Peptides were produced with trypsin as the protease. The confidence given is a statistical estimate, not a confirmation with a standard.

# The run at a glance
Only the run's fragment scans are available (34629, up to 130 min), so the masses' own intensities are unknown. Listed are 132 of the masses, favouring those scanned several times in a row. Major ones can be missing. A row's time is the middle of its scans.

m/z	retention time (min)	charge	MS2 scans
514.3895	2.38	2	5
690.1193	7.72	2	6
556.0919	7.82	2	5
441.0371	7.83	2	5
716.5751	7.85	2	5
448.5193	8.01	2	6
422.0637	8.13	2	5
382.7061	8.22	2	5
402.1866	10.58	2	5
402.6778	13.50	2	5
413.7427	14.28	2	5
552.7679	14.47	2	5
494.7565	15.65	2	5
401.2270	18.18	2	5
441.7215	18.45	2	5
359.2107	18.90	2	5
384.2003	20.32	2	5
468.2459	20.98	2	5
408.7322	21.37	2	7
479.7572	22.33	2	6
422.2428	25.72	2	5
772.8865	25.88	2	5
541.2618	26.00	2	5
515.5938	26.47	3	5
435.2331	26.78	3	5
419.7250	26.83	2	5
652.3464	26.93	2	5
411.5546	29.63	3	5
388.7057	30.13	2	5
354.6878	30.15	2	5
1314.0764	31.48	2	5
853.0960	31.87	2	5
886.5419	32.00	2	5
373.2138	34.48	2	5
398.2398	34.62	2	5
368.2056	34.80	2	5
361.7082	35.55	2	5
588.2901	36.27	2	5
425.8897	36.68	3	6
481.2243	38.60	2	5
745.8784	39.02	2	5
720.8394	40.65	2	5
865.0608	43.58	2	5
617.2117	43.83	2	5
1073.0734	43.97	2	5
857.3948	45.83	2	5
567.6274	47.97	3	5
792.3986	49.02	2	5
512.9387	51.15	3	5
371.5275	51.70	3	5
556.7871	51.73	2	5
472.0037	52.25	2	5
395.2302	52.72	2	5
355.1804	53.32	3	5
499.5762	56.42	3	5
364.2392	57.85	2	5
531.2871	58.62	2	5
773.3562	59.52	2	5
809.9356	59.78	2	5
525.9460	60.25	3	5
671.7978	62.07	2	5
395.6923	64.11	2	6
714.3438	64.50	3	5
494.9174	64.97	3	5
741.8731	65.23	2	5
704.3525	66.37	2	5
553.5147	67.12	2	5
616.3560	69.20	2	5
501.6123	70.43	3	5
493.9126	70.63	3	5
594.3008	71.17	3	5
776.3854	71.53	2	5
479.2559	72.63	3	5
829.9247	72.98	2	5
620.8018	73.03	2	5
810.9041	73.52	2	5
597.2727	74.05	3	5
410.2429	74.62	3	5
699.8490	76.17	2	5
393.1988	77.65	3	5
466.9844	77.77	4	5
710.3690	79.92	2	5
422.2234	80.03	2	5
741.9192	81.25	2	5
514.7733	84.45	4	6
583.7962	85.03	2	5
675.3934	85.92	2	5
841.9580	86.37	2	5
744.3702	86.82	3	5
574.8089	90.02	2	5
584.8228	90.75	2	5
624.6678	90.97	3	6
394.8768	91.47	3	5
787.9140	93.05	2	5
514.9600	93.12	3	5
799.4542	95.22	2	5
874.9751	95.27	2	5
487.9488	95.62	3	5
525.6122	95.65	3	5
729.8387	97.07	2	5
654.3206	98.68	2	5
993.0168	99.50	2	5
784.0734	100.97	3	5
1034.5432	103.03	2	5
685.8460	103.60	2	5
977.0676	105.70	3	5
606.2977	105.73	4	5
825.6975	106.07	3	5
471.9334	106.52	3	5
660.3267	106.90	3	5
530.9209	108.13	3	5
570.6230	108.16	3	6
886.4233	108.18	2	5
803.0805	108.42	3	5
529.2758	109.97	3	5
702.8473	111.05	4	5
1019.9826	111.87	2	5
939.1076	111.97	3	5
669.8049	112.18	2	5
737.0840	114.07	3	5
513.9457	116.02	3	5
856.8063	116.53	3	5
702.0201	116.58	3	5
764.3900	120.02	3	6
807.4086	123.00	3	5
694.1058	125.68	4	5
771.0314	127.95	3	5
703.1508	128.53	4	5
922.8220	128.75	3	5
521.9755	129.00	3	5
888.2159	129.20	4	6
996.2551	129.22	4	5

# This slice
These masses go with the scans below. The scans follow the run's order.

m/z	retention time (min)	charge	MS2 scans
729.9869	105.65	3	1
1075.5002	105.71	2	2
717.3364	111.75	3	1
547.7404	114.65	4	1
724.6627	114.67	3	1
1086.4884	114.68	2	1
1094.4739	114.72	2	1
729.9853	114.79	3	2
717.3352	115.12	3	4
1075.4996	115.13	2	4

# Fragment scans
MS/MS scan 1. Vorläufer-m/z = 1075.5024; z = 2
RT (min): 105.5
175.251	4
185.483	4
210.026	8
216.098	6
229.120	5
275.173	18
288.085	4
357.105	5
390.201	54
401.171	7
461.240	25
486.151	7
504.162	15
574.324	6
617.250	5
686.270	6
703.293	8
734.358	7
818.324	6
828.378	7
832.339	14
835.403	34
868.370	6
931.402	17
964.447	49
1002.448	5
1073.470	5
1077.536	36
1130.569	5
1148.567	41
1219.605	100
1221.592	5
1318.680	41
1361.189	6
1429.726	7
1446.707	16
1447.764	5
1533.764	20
Peptide candidates: {"IDGDSESQVAAIETC(cam)IADGAK": "99%"}
Peak assignments:
175.251	4 <unknown>
185.483	4 <unknown>
210.026	8 <unknown>
216.098	6 <SQ internal>
229.120	5 <b2>
275.173	18 <y3>
288.085	4 <DGD internal>
357.105	5 <unknown>
390.201	54 <y4>
401.171	7 <b4>
461.240	25 <y5>
486.151	7 <unknown>
504.162	15 <unknown>
574.324	6 <y6>
617.250	5 <b6>
686.270	6 <b7-H2O>
703.293	8 <unknown>
734.358	7 <y7>
818.324	6 <unknown>
828.378	7 <unknown>
832.339	14 <b8>
835.403	34 <y8>
868.370	6 <unknown>
931.402	17 <b9>
964.447	49 <y9>
1002.448	5 <b10>
1073.470	5 <b11>
1077.536	36 <y10>
1130.569	5 <y11-H2O>
1148.567	41 <y11>
1219.605	100 <y12>
1221.592	5 <unknown>
1318.680	41 <y13>
1361.189	6 <unknown>
1429.726	7 <y14-NH3>
1446.707	16 <unknown>
1447.764	5 <unknown>
1533.764	20 <y15>

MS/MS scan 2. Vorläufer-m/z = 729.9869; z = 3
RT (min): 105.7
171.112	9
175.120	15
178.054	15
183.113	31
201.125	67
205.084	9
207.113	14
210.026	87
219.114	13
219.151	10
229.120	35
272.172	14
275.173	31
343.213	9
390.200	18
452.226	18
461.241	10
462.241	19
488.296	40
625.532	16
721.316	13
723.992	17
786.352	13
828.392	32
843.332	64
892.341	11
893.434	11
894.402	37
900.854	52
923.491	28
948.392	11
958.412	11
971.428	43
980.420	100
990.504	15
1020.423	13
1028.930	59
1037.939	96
Peptide candidates: {"IDGDSESQVAAIETC(cam)IADGAK, carrying a potassium ion in place of a proton (+37.956 Da) at an undetermined site": "40%"}
Peak assignments:
171.112	9 <VA internal>
175.120	15 <unknown>
178.054	15 <unknown>
183.113	31 <unknown>
201.125	67 <a2>
205.084	9 <unknown>
207.113	14 <unknown>
210.026	87 <unknown>
219.114	13 <unknown>
219.151	10 <unknown>
229.120	35 <b2>
272.172	14 <unknown>
275.173	31 <y3>
343.213	9 <unknown>
390.200	18 <y4>
452.226	18 <unknown>
461.241	10 <y5>
462.241	19 <unknown>
488.296	40 <unknown>
625.532	16 <unknown>
721.316	13 <unknown>
723.992	17 <p-H2O³⁺>
786.352	13 <unknown>
828.392	32 <unknown>
843.332	64 <unknown>
892.341	11 <unknown>
893.434	11 <unknown>
894.402	37 <y17²⁺>
900.854	52 <unknown>
923.491	28 <unknown>
948.392	11 <unknown>
958.412	11 <unknown>
971.428	43 <y19-H2O²⁺>
980.420	100 <y19²⁺>
990.504	15 <unknown>
1020.423	13 <unknown>
1028.930	59 <y20-H2O²⁺>
1037.939	96 <y20²⁺>

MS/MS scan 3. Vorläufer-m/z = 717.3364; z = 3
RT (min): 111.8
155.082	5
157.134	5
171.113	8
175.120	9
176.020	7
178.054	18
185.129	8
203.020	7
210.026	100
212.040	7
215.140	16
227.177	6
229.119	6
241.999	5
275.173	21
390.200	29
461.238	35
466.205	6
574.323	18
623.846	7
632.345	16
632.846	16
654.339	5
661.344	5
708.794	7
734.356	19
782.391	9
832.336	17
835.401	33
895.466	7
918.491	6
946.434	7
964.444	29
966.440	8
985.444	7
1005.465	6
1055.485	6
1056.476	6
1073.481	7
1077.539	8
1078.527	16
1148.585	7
The same neutral mass as scan 1, in a different charge state, but 6 min later. The peaks in common include that scan's y3, y4, y5, y6, y7, y8, y9 and y10.
Peptide candidates: {"IDGDSESQVAAIETC(cam)IADGAK": "99%"}
Peak assignments:
155.082	5 <unknown>
157.134	5 <AI-CO internal>
171.113	8 <VA internal>
175.120	9 <unknown>
176.020	7 <unknown>
178.054	18 <unknown>
185.129	8 <AI internal>
203.020	7 <unknown>
210.026	100 <unknown>
212.040	7 <unknown>
215.140	16 <unknown>
227.177	6 <unknown>
229.119	6 <b2>
241.999	5 <unknown>
275.173	21 <y3>
390.200	29 <y4>
461.238	35 <y5>
466.205	6 <unknown>
574.323	18 <y6>
623.846	7 <unknown>
632.345	16 <unknown>
632.846	16 <unknown>
654.339	5 <unknown>
661.344	5 <unknown>
708.794	7 <unknown>
734.356	19 <y7>
782.391	9 <unknown>
832.336	17 <b8>
835.401	33 <y8>
895.466	7 <unknown>
918.491	6 <unknown>
946.434	7 <y9-H2O>
964.444	29 <y9>
966.440	8 <unknown>
985.444	7 <unknown>
1005.465	6 <unknown>
1055.485	6 <unknown>
1056.476	6 <unknown>
1073.481	7 <b11>
1077.539	8 <y10>
1078.527	16 <unknown>
1148.585	7 <unknown>

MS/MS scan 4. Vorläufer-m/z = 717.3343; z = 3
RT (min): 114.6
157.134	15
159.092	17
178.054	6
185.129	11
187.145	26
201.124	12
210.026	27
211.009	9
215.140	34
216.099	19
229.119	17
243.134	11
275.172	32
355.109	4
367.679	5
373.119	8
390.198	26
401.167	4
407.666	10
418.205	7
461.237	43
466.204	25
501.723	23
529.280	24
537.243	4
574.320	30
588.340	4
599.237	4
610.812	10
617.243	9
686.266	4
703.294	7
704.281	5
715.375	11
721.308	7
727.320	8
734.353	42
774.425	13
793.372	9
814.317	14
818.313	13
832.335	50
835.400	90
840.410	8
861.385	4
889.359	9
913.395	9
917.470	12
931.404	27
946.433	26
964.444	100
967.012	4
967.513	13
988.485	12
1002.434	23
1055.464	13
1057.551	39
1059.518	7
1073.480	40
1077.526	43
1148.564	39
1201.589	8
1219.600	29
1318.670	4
Same precursor as scan 3, but 3 min later. The peaks in common include that scan's y3, y4, y5, y6, y7, y8, y9 and y10.
Peptide candidates: {"IDGDSESQVAAIETC(cam)IADGAK": "99%"}
Peak assignments:
157.134	15 <AI-CO internal>
159.092	17 <unknown>
178.054	6 <unknown>
185.129	11 <AI internal>
187.145	26 <unknown>
201.124	12 <a2>
210.026	27 <unknown>
211.009	9 <unknown>
215.140	34 <IE-CO internal>
216.099	19 <SQ internal>
229.119	17 <b2>
243.134	11 <IE internal>
275.172	32 <y3>
355.109	4 <unknown>
367.679	5 <y7²⁺>
373.119	8 <unknown>
390.198	26 <y4>
401.167	4 <b4>
407.666	10 <unknown>
418.205	7 <y8²⁺>
461.237	43 <y5>
466.204	25 <unknown>
501.723	23 <unknown>
529.280	24 <unknown>
537.243	4 <unknown>
574.320	30 <y6>
588.340	4 <unknown>
599.237	4 <b6-H2O>
610.812	10 <unknown>
617.243	9 <b6>
686.266	4 <b7-H2O>
703.294	7 <unknown>
704.281	5 <b7>
715.375	11 <unknown>
721.308	7 <unknown>
727.320	8 <unknown>
734.353	42 <y7>
774.425	13 <unknown>
793.372	9 <unknown>
814.317	14 <b8-H2O>
818.313	13 <unknown>
832.335	50 <b8>
835.400	90 <y8>
840.410	8 <unknown>
861.385	4 <unknown>
889.359	9 <unknown>
913.395	9 <b9-H2O>
917.470	12 <unknown>
931.404	27 <b9>
946.433	26 <y9-H2O>
964.444	100 <y9>
967.012	4 <unknown>
967.513	13 <unknown>
988.485	12 <unknown>
1002.434	23 <b10>
1055.464	13 <b11-H2O>
1057.551	39 <unknown>
1059.518	7 <y10-H2O>
1073.480	40 <b11>
1077.526	43 <y10>
1148.564	39 <y11>
1201.589	8 <y12-H2O>
1219.600	29 <y12>
1318.670	4 <y13>

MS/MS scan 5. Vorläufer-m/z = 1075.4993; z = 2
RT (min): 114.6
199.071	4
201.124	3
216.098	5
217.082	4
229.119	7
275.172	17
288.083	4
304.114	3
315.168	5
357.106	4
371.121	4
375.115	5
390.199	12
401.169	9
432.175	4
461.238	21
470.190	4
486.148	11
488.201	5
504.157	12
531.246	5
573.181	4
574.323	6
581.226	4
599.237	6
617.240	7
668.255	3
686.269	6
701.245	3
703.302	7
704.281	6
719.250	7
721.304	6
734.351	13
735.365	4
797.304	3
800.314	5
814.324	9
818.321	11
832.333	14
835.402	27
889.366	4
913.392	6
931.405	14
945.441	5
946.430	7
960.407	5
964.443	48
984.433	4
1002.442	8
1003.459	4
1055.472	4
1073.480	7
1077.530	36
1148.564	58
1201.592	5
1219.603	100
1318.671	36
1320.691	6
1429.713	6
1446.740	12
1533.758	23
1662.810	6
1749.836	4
The same neutral mass as scan 4, in a different charge state and at about the same time. Recurring here: that scan's y6, y7, y8, y9, y10, y11, y12 and y13.
Peptide candidates: {"IDGDSESQVAAIETC(cam)IADGAK": "99%"}
Peak assignments:
199.071	4 <SE-H2O internal>
201.124	3 <a2>
216.098	5 <SQ internal>
217.082	4 <SE internal>
229.119	7 <b2>
275.172	17 <y3>
288.083	4 <DGD internal>
304.114	3 <SES internal>
315.168	5 <SQV internal>
357.106	4 <unknown>
371.121	4 <unknown>
375.115	5 <DGDS internal>
390.199	12 <y4>
401.169	9 <b4>
432.175	4 <SESQ internal>
461.238	21 <y5>
470.190	4 <b5-H2O>
486.148	11 <unknown>
488.201	5 <b5>
504.157	12 <unknown>
531.246	5 <unknown>
573.181	4 <unknown>
574.323	6 <y6>
581.226	4 <unknown>
599.237	6 <b6-H2O>
617.240	7 <b6>
668.255	3 <unknown>
686.269	6 <b7-H2O>
701.245	3 <unknown>
703.302	7 <unknown>
704.281	6 <b7>
719.250	7 <unknown>
721.304	6 <unknown>
734.351	13 <y7>
735.365	4 <unknown>
797.304	3 <unknown>
800.314	5 <unknown>
814.324	9 <b8-H2O>
818.321	11 <unknown>
832.333	14 <b8>
835.402	27 <y8>
889.366	4 <unknown>
913.392	6 <b9-H2O>
931.405	14 <b9>
945.441	5 <unknown>
946.430	7 <y9-H2O>
960.407	5 <unknown>
964.443	48 <y9>
984.433	4 <b10-H2O>
1002.442	8 <b10>
1003.459	4 <unknown>
1055.472	4 <b11-H2O>
1073.480	7 <b11>
1077.530	36 <y10>
1148.564	58 <y11>
1201.592	5 <y12-H2O>
1219.603	100 <y12>
1318.671	36 <y13>
1320.691	6 <unknown>
1429.713	6 <y14-NH3>
1446.740	12 <y14>
1533.758	23 <y15>
1662.810	6 <y16>
1749.836	4 <y17>

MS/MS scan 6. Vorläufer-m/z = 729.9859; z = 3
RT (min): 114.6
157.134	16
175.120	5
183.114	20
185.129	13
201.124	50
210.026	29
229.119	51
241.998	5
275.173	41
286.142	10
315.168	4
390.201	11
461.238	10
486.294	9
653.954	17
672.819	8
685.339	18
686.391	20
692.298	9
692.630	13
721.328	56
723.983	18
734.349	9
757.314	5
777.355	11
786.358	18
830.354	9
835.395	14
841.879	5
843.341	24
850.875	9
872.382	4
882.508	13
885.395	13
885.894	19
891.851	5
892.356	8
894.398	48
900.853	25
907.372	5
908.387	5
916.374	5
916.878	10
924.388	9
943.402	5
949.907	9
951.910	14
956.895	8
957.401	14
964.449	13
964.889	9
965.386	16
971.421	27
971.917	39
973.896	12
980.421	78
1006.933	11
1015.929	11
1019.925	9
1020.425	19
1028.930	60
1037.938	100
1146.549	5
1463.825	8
Relative to scan 1, this peptide measures about 37.95 Da heavier. Shared peaks include that scan's b2, y3, y4, y5, y7 and y8.
Peptide candidates: {"IDGDSESQVAAIETC(cam)IADGAK and a calcium ion in place of two protons (+37.947 Da), position not fixed by the fragments": "90%"}
Peak assignments:
157.134	16 <AI-CO internal>
175.120	5 <unknown>
183.114	20 <unknown>
185.129	13 <AI internal>
201.124	50 <a2>
210.026	29 <unknown>
229.119	51 <b2>
241.998	5 <unknown>
275.173	41 <y3>
286.142	10 <b3>
315.168	4 <SQV internal>
390.201	11 <y4>
461.238	10 <y5>
486.294	9 <unknown>
653.954	17 <y19³⁺>
672.819	8 <unknown>
685.339	18 <unknown>
686.391	20 <unknown>
692.298	9 <unknown>
692.630	13 <unknown>
721.328	56 <unknown>
723.983	18 <p-H2O³⁺>
734.349	9 <y7>
757.314	5 <unknown>
777.355	11 <y15-H2O²⁺>
786.358	18 <y15²⁺>
830.354	9 <unknown>
835.395	14 <y8>
841.879	5 <y16-H2O²⁺>
843.341	24 <unknown>
850.875	9 <y16²⁺>
872.382	4 <unknown>
882.508	13 <unknown>
885.395	13 <y17-H2O²⁺>
885.894	19 <y17-NH3²⁺>
891.851	5 <unknown>
892.356	8 <unknown>
894.398	48 <y17²⁺>
900.853	25 <unknown>
907.372	5 <unknown>
908.387	5 <unknown>
916.374	5 <unknown>
916.878	10 <unknown>
924.388	9 <unknown>
943.402	5 <y18-NH3²⁺>
949.907	9 <unknown>
951.910	14 <y18²⁺>
956.895	8 <unknown>
957.401	14 <unknown>
964.449	13 <unknown>
964.889	9 <unknown>
965.386	16 <unknown>
971.421	27 <y19-H2O²⁺>
971.917	39 <y19-NH3²⁺>
973.896	12 <unknown>
980.421	78 <y19²⁺>
1006.933	11 <unknown>
1015.929	11 <unknown>
1019.925	9 <unknown>
1020.425	19 <unknown>
1028.930	60 <y20-H2O²⁺>
1037.938	100 <y20²⁺>
1146.549	5 <unknown>
1463.825	8 <unknown>

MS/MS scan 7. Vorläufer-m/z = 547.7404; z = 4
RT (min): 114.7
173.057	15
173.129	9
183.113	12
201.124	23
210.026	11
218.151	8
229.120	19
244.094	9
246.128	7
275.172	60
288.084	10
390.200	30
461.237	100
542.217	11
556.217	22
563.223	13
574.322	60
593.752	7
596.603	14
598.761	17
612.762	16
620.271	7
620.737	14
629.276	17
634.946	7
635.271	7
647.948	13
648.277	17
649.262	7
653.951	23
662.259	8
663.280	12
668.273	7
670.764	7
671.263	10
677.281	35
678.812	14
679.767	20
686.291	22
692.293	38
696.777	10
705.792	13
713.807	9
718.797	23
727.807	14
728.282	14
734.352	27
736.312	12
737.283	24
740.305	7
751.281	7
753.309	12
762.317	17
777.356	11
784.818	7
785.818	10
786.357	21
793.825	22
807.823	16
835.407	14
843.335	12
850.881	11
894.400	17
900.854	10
Same neutral mass as scan 6, in a different charge state and at about the same time. The peaks in common include scan 6's y3, y4, y5, y7, y8, y15²⁺, y16²⁺ and y17²⁺.
Peptide candidates: {"IDGDSESQVAAIETC(cam)IADGAK and a calcium ion in place of two protons (+37.947 Da), position not fixed by the fragments": "90%"}
Peak assignments:
173.057	15 <DG internal>
173.129	9 <unknown>
183.113	12 <unknown>
201.124	23 <a2>
210.026	11 <unknown>
218.151	8 <y2>
229.120	19 <b2>
244.094	9 <ADG internal>
246.128	7 <unknown>
275.172	60 <y3>
288.084	10 <DGD internal>
390.200	30 <y4>
461.237	100 <y5>
542.217	11 <unknown>
556.217	22 <unknown>
563.223	13 <unknown>
574.322	60 <y6>
593.752	7 <y11²⁺>
596.603	14 <unknown>
598.761	17 <unknown>
612.762	16 <unknown>
620.271	7 <y12-H2O²⁺>
620.737	14 <unknown>
629.276	17 <y12²⁺>
634.946	7 <unknown>
635.271	7 <unknown>
647.948	13 <unknown>
648.277	17 <unknown>
649.262	7 <unknown>
653.951	23 <unknown>
662.259	8 <unknown>
663.280	12 <unknown>
668.273	7 <unknown>
670.764	7 <unknown>
671.263	10 <unknown>
677.281	35 <unknown>
678.812	14 <y13²⁺>
679.767	20 <unknown>
686.291	22 <unknown>
692.293	38 <unknown>
696.777	10 <unknown>
705.792	13 <unknown>
713.807	9 <unknown>
718.797	23 <unknown>
727.807	14 <unknown>
728.282	14 <unknown>
734.352	27 <y7>
736.312	12 <unknown>
737.283	24 <unknown>
740.305	7 <unknown>
751.281	7 <unknown>
753.309	12 <unknown>
762.317	17 <unknown>
777.356	11 <y15-H2O²⁺>
784.818	7 <unknown>
785.818	10 <unknown>
786.357	21 <y15²⁺>
793.825	22 <unknown>
807.823	16 <unknown>
835.407	14 <y8>
843.335	12 <unknown>
850.881	11 <y16²⁺>
894.400	17 <y17²⁺>
900.854	10 <unknown>

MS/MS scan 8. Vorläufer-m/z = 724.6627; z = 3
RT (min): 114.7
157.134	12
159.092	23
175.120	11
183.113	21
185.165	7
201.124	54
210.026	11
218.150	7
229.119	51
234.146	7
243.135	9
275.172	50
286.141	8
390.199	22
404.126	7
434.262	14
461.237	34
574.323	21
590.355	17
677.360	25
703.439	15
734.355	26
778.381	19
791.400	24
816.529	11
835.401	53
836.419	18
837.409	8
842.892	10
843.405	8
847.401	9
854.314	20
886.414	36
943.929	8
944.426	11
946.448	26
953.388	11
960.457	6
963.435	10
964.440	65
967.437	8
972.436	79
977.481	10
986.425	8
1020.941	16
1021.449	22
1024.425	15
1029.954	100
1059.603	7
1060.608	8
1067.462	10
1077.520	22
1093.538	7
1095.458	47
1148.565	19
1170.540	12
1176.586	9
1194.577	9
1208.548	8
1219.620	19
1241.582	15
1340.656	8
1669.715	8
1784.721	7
Compared with scan 1, the neutral mass is about 21.98 Da heavier. Shared peaks include that scan's y5, y6, y7, y8, y9, y10, y11 and y12. Shifted by that mass: scan 1's b8 to 854.31, b9 to 953.39, b10 to 1024.43, b11 to 1095.46.
Peptide candidates: {"IDGDSESQVAAIETC(cam)IADGAK with a sodium ion in place of a proton (+21.982 Da) (unlocalised)": "90%"}
Peak assignments:
157.134	12 <unknown>
159.092	23 <unknown>
175.120	11 <unknown>
183.113	21 <unknown>
185.165	7 <unknown>
201.124	54 <a2>
210.026	11 <unknown>
218.150	7 <y2>
229.119	51 <b2>
234.146	7 <unknown>
243.135	9 <IE internal>
275.172	50 <y3>
286.141	8 <b3>
390.199	22 <y4>
404.126	7 <unknown>
434.262	14 <unknown>
461.237	34 <y5>
574.323	21 <y6>
590.355	17 <unknown>
677.360	25 <unknown>
703.439	15 <unknown>
734.355	26 <y7>
778.381	19 <unknown>
791.400	24 <unknown>
816.529	11 <unknown>
835.401	53 <y8>
836.419	18 <unknown>
837.409	8 <unknown>
842.892	10 <y16²⁺>
843.405	8 <unknown>
847.401	9 <unknown>
854.314	20 <b8>
886.414	36 <y17²⁺>
943.929	8 <y18²⁺>
944.426	11 <y18²⁺ 13C>
946.448	26 <unknown>
953.388	11 <b9>
960.457	6 <unknown>
963.435	10 <y19-H2O²⁺>
964.440	65 <y9>
967.437	8 <unknown>
972.436	79 <y19²⁺>
977.481	10 <unknown>
986.425	8 <unknown>
1020.941	16 <y20-H2O²⁺>
1021.449	22 <y20-NH3²⁺>
1024.425	15 <b10>
1029.954	100 <y20²⁺>
1059.603	7 <unknown>
1060.608	8 <unknown>
1067.462	10 <a11>
1077.520	22 <y10>
1093.538	7 <unknown>
1095.458	47 <b11>
1148.565	19 <y11>
1170.540	12 <unknown>
1176.586	9 <unknown>
1194.577	9 <unknown>
1208.548	8 <b12>
1219.620	19 <y12>
1241.582	15 <unknown>
1340.656	8 <unknown>
1669.715	8 <unknown>
1784.721	7 <unknown>

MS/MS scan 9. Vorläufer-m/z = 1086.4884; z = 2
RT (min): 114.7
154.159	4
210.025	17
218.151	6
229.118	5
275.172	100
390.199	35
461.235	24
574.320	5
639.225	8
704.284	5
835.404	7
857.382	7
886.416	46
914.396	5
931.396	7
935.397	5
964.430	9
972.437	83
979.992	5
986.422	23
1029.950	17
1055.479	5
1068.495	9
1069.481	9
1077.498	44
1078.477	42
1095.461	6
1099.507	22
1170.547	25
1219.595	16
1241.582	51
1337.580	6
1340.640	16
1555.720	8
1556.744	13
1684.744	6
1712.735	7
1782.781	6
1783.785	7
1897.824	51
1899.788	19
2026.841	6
Same neutral mass as scan 8, at another charge and at about the same time. A modification may sit on another residue here, which would move the fragments between the two sites. The peaks in common include scan 8's y3, y4, y5, y6, y8, y17²⁺, y19²⁺ and y20²⁺.
Peptide candidates: {"IDGDSESQVAAIETC(cam)IADGAK and a sodium ion in place of a proton (+21.982 Da), position not fixed by the fragments": "90%"}
Peak assignments:
154.159	4 <unknown>
210.025	17 <unknown>
218.151	6 <y2>
229.118	5 <b2>
275.172	100 <y3>
390.199	35 <y4>
461.235	24 <y5>
574.320	5 <y6>
639.225	8 <unknown>
704.284	5 <b7>
835.404	7 <y8>
857.382	7 <unknown>
886.416	46 <y17²⁺>
914.396	5 <unknown>
931.396	7 <b9>
935.397	5 <y18-NH3²⁺>
964.430	9 <unknown>
972.437	83 <y19²⁺>
979.992	5 <unknown>
986.422	23 <y9>
1029.950	17 <y20²⁺>
1055.479	5 <b11-H2O>
1068.495	9 <unknown>
1069.481	9 <unknown>
1077.498	44 <p-H2O²⁺>
1078.477	42 <unknown>
1095.461	6 <unknown>
1099.507	22 <y10>
1170.547	25 <y11>
1219.595	16 <unknown>
1241.582	51 <y12>
1337.580	6 <b13>
1340.640	16 <y13>
1555.720	8 <y15>
1556.744	13 <unknown>
1684.744	6 <unknown>
1712.735	7 <unknown>
1782.781	6 <b17>
1783.785	7 <b17 13C>
1897.824	51 <b18>
1899.788	19 <unknown>
2026.841	6 <unknown>

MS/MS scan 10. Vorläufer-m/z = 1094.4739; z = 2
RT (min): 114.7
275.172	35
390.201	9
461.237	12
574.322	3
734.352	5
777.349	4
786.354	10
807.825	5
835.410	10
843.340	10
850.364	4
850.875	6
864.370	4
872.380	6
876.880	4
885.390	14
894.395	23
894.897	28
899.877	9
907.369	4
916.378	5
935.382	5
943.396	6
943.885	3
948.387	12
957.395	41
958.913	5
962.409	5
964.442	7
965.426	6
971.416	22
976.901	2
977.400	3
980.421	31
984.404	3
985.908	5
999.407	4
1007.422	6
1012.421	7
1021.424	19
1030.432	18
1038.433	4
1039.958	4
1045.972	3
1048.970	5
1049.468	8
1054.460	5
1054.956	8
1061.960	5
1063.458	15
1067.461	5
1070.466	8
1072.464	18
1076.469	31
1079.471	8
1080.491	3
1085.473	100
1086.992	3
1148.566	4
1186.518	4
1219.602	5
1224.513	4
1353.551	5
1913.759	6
The same neutral mass and time as scan 6, whose y4, y5, y7, y8, y15²⁺, y16²⁺, y17²⁺ and y19²⁺ recur. So this is probably the same peptide, although on its own this scan gives no match.
Peptide candidates: no peptide assigned

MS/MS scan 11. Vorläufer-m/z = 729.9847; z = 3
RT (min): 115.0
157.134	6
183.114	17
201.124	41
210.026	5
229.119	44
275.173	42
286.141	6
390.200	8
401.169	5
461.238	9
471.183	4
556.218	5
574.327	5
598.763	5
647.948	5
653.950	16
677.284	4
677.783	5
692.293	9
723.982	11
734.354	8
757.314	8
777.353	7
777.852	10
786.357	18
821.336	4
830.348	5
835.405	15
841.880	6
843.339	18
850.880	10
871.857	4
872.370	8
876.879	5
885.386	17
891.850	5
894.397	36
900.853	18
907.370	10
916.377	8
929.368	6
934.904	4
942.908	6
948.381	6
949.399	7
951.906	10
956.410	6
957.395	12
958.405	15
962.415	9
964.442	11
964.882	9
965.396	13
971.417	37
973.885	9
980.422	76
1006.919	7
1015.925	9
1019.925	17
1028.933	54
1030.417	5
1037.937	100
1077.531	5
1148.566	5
The same neutral mass as scan 7, in a different charge state and at about the same time. A modification may sit on another residue here, which would move the fragments between the two sites. Recurring here: scan 7's y3, y4, y5, y6, y7, y8, y16²⁺ and y17²⁺.
Peptide candidates: {"IDGDSESQVAAIETC(cam)IADGAK with a calcium ion in place of two protons (+37.947 Da) (unlocalised)": "90%"}
Peak assignments:
157.134	6 <unknown>
183.114	17 <unknown>
201.124	41 <a2>
210.026	5 <unknown>
229.119	44 <b2>
275.173	42 <y3>
286.141	6 <b3>
390.200	8 <y4>
401.169	5 <b4>
461.238	9 <y5>
471.183	4 <unknown>
556.218	5 <unknown>
574.327	5 <y6>
598.763	5 <unknown>
647.948	5 <unknown>
653.950	16 <y19³⁺>
677.284	4 <unknown>
677.783	5 <unknown>
692.293	9 <y20³⁺>
723.982	11 <p-H2O³⁺>
734.354	8 <y7>
757.314	8 <unknown>
777.353	7 <unknown>
777.852	10 <unknown>
786.357	18 <unknown>
821.336	4 <unknown>
830.348	5 <unknown>
835.405	15 <y8>
841.880	6 <y16-H2O²⁺>
843.339	18 <unknown>
850.880	10 <y16²⁺>
871.857	4 <unknown>
872.370	8 <unknown>
876.879	5 <unknown>
885.386	17 <y17-H2O²⁺>
891.850	5 <unknown>
894.397	36 <y17²⁺>
900.853	18 <unknown>
907.370	10 <unknown>
916.377	8 <unknown>
929.368	6 <unknown>
934.904	4 <unknown>
942.908	6 <y18-H2O²⁺>
948.381	6 <unknown>
949.399	7 <unknown>
951.906	10 <y18²⁺>
956.410	6 <unknown>
957.395	12 <unknown>
958.405	15 <unknown>
962.415	9 <unknown>
964.442	11 <y9>
964.882	9 <unknown>
965.396	13 <unknown>
971.417	37 <y19-H2O²⁺>
973.885	9 <unknown>
980.422	76 <y19²⁺>
1006.919	7 <unknown>
1015.925	9 <unknown>
1019.925	17 <unknown>
1028.933	54 <y20-H2O²⁺>
1030.417	5 <unknown>
1037.937	100 <y20²⁺>
1077.531	5 <y10>
1148.566	5 <y11>

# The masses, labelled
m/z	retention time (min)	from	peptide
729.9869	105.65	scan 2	IDGDSESQVAAIETC(cam)IADGAK + a potassium ion in place of a proton (+37.956 Da) (site open) (only a guess)
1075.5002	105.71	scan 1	IDGDSESQVAAIETC(cam)IADGAK
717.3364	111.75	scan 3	IDGDSESQVAAIETC(cam)IADGAK
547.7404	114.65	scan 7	IDGDSESQVAAIETC(cam)IADGAK with a calcium ion in place of two protons (+37.947 Da); the site is not settled
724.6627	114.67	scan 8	IDGDSESQVAAIETC(cam)IADGAK + a sodium ion in place of a proton (+21.982 Da) (site open)
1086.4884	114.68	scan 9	IDGDSESQVAAIETC(cam)IADGAK, carrying a sodium ion in place of a proton (+21.982 Da) at an undetermined site
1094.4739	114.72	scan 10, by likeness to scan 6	IDGDSESQVAAIETC(cam)IADGAK with a calcium ion in place of two protons (+37.947 Da) (unlocalised)
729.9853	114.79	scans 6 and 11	IDGDSESQVAAIETC(cam)IADGAK + a calcium ion in place of two protons (+37.947 Da) (site open)
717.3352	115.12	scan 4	IDGDSESQVAAIETC(cam)IADGAK
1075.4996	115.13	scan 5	IDGDSESQVAAIETC(cam)IADGAK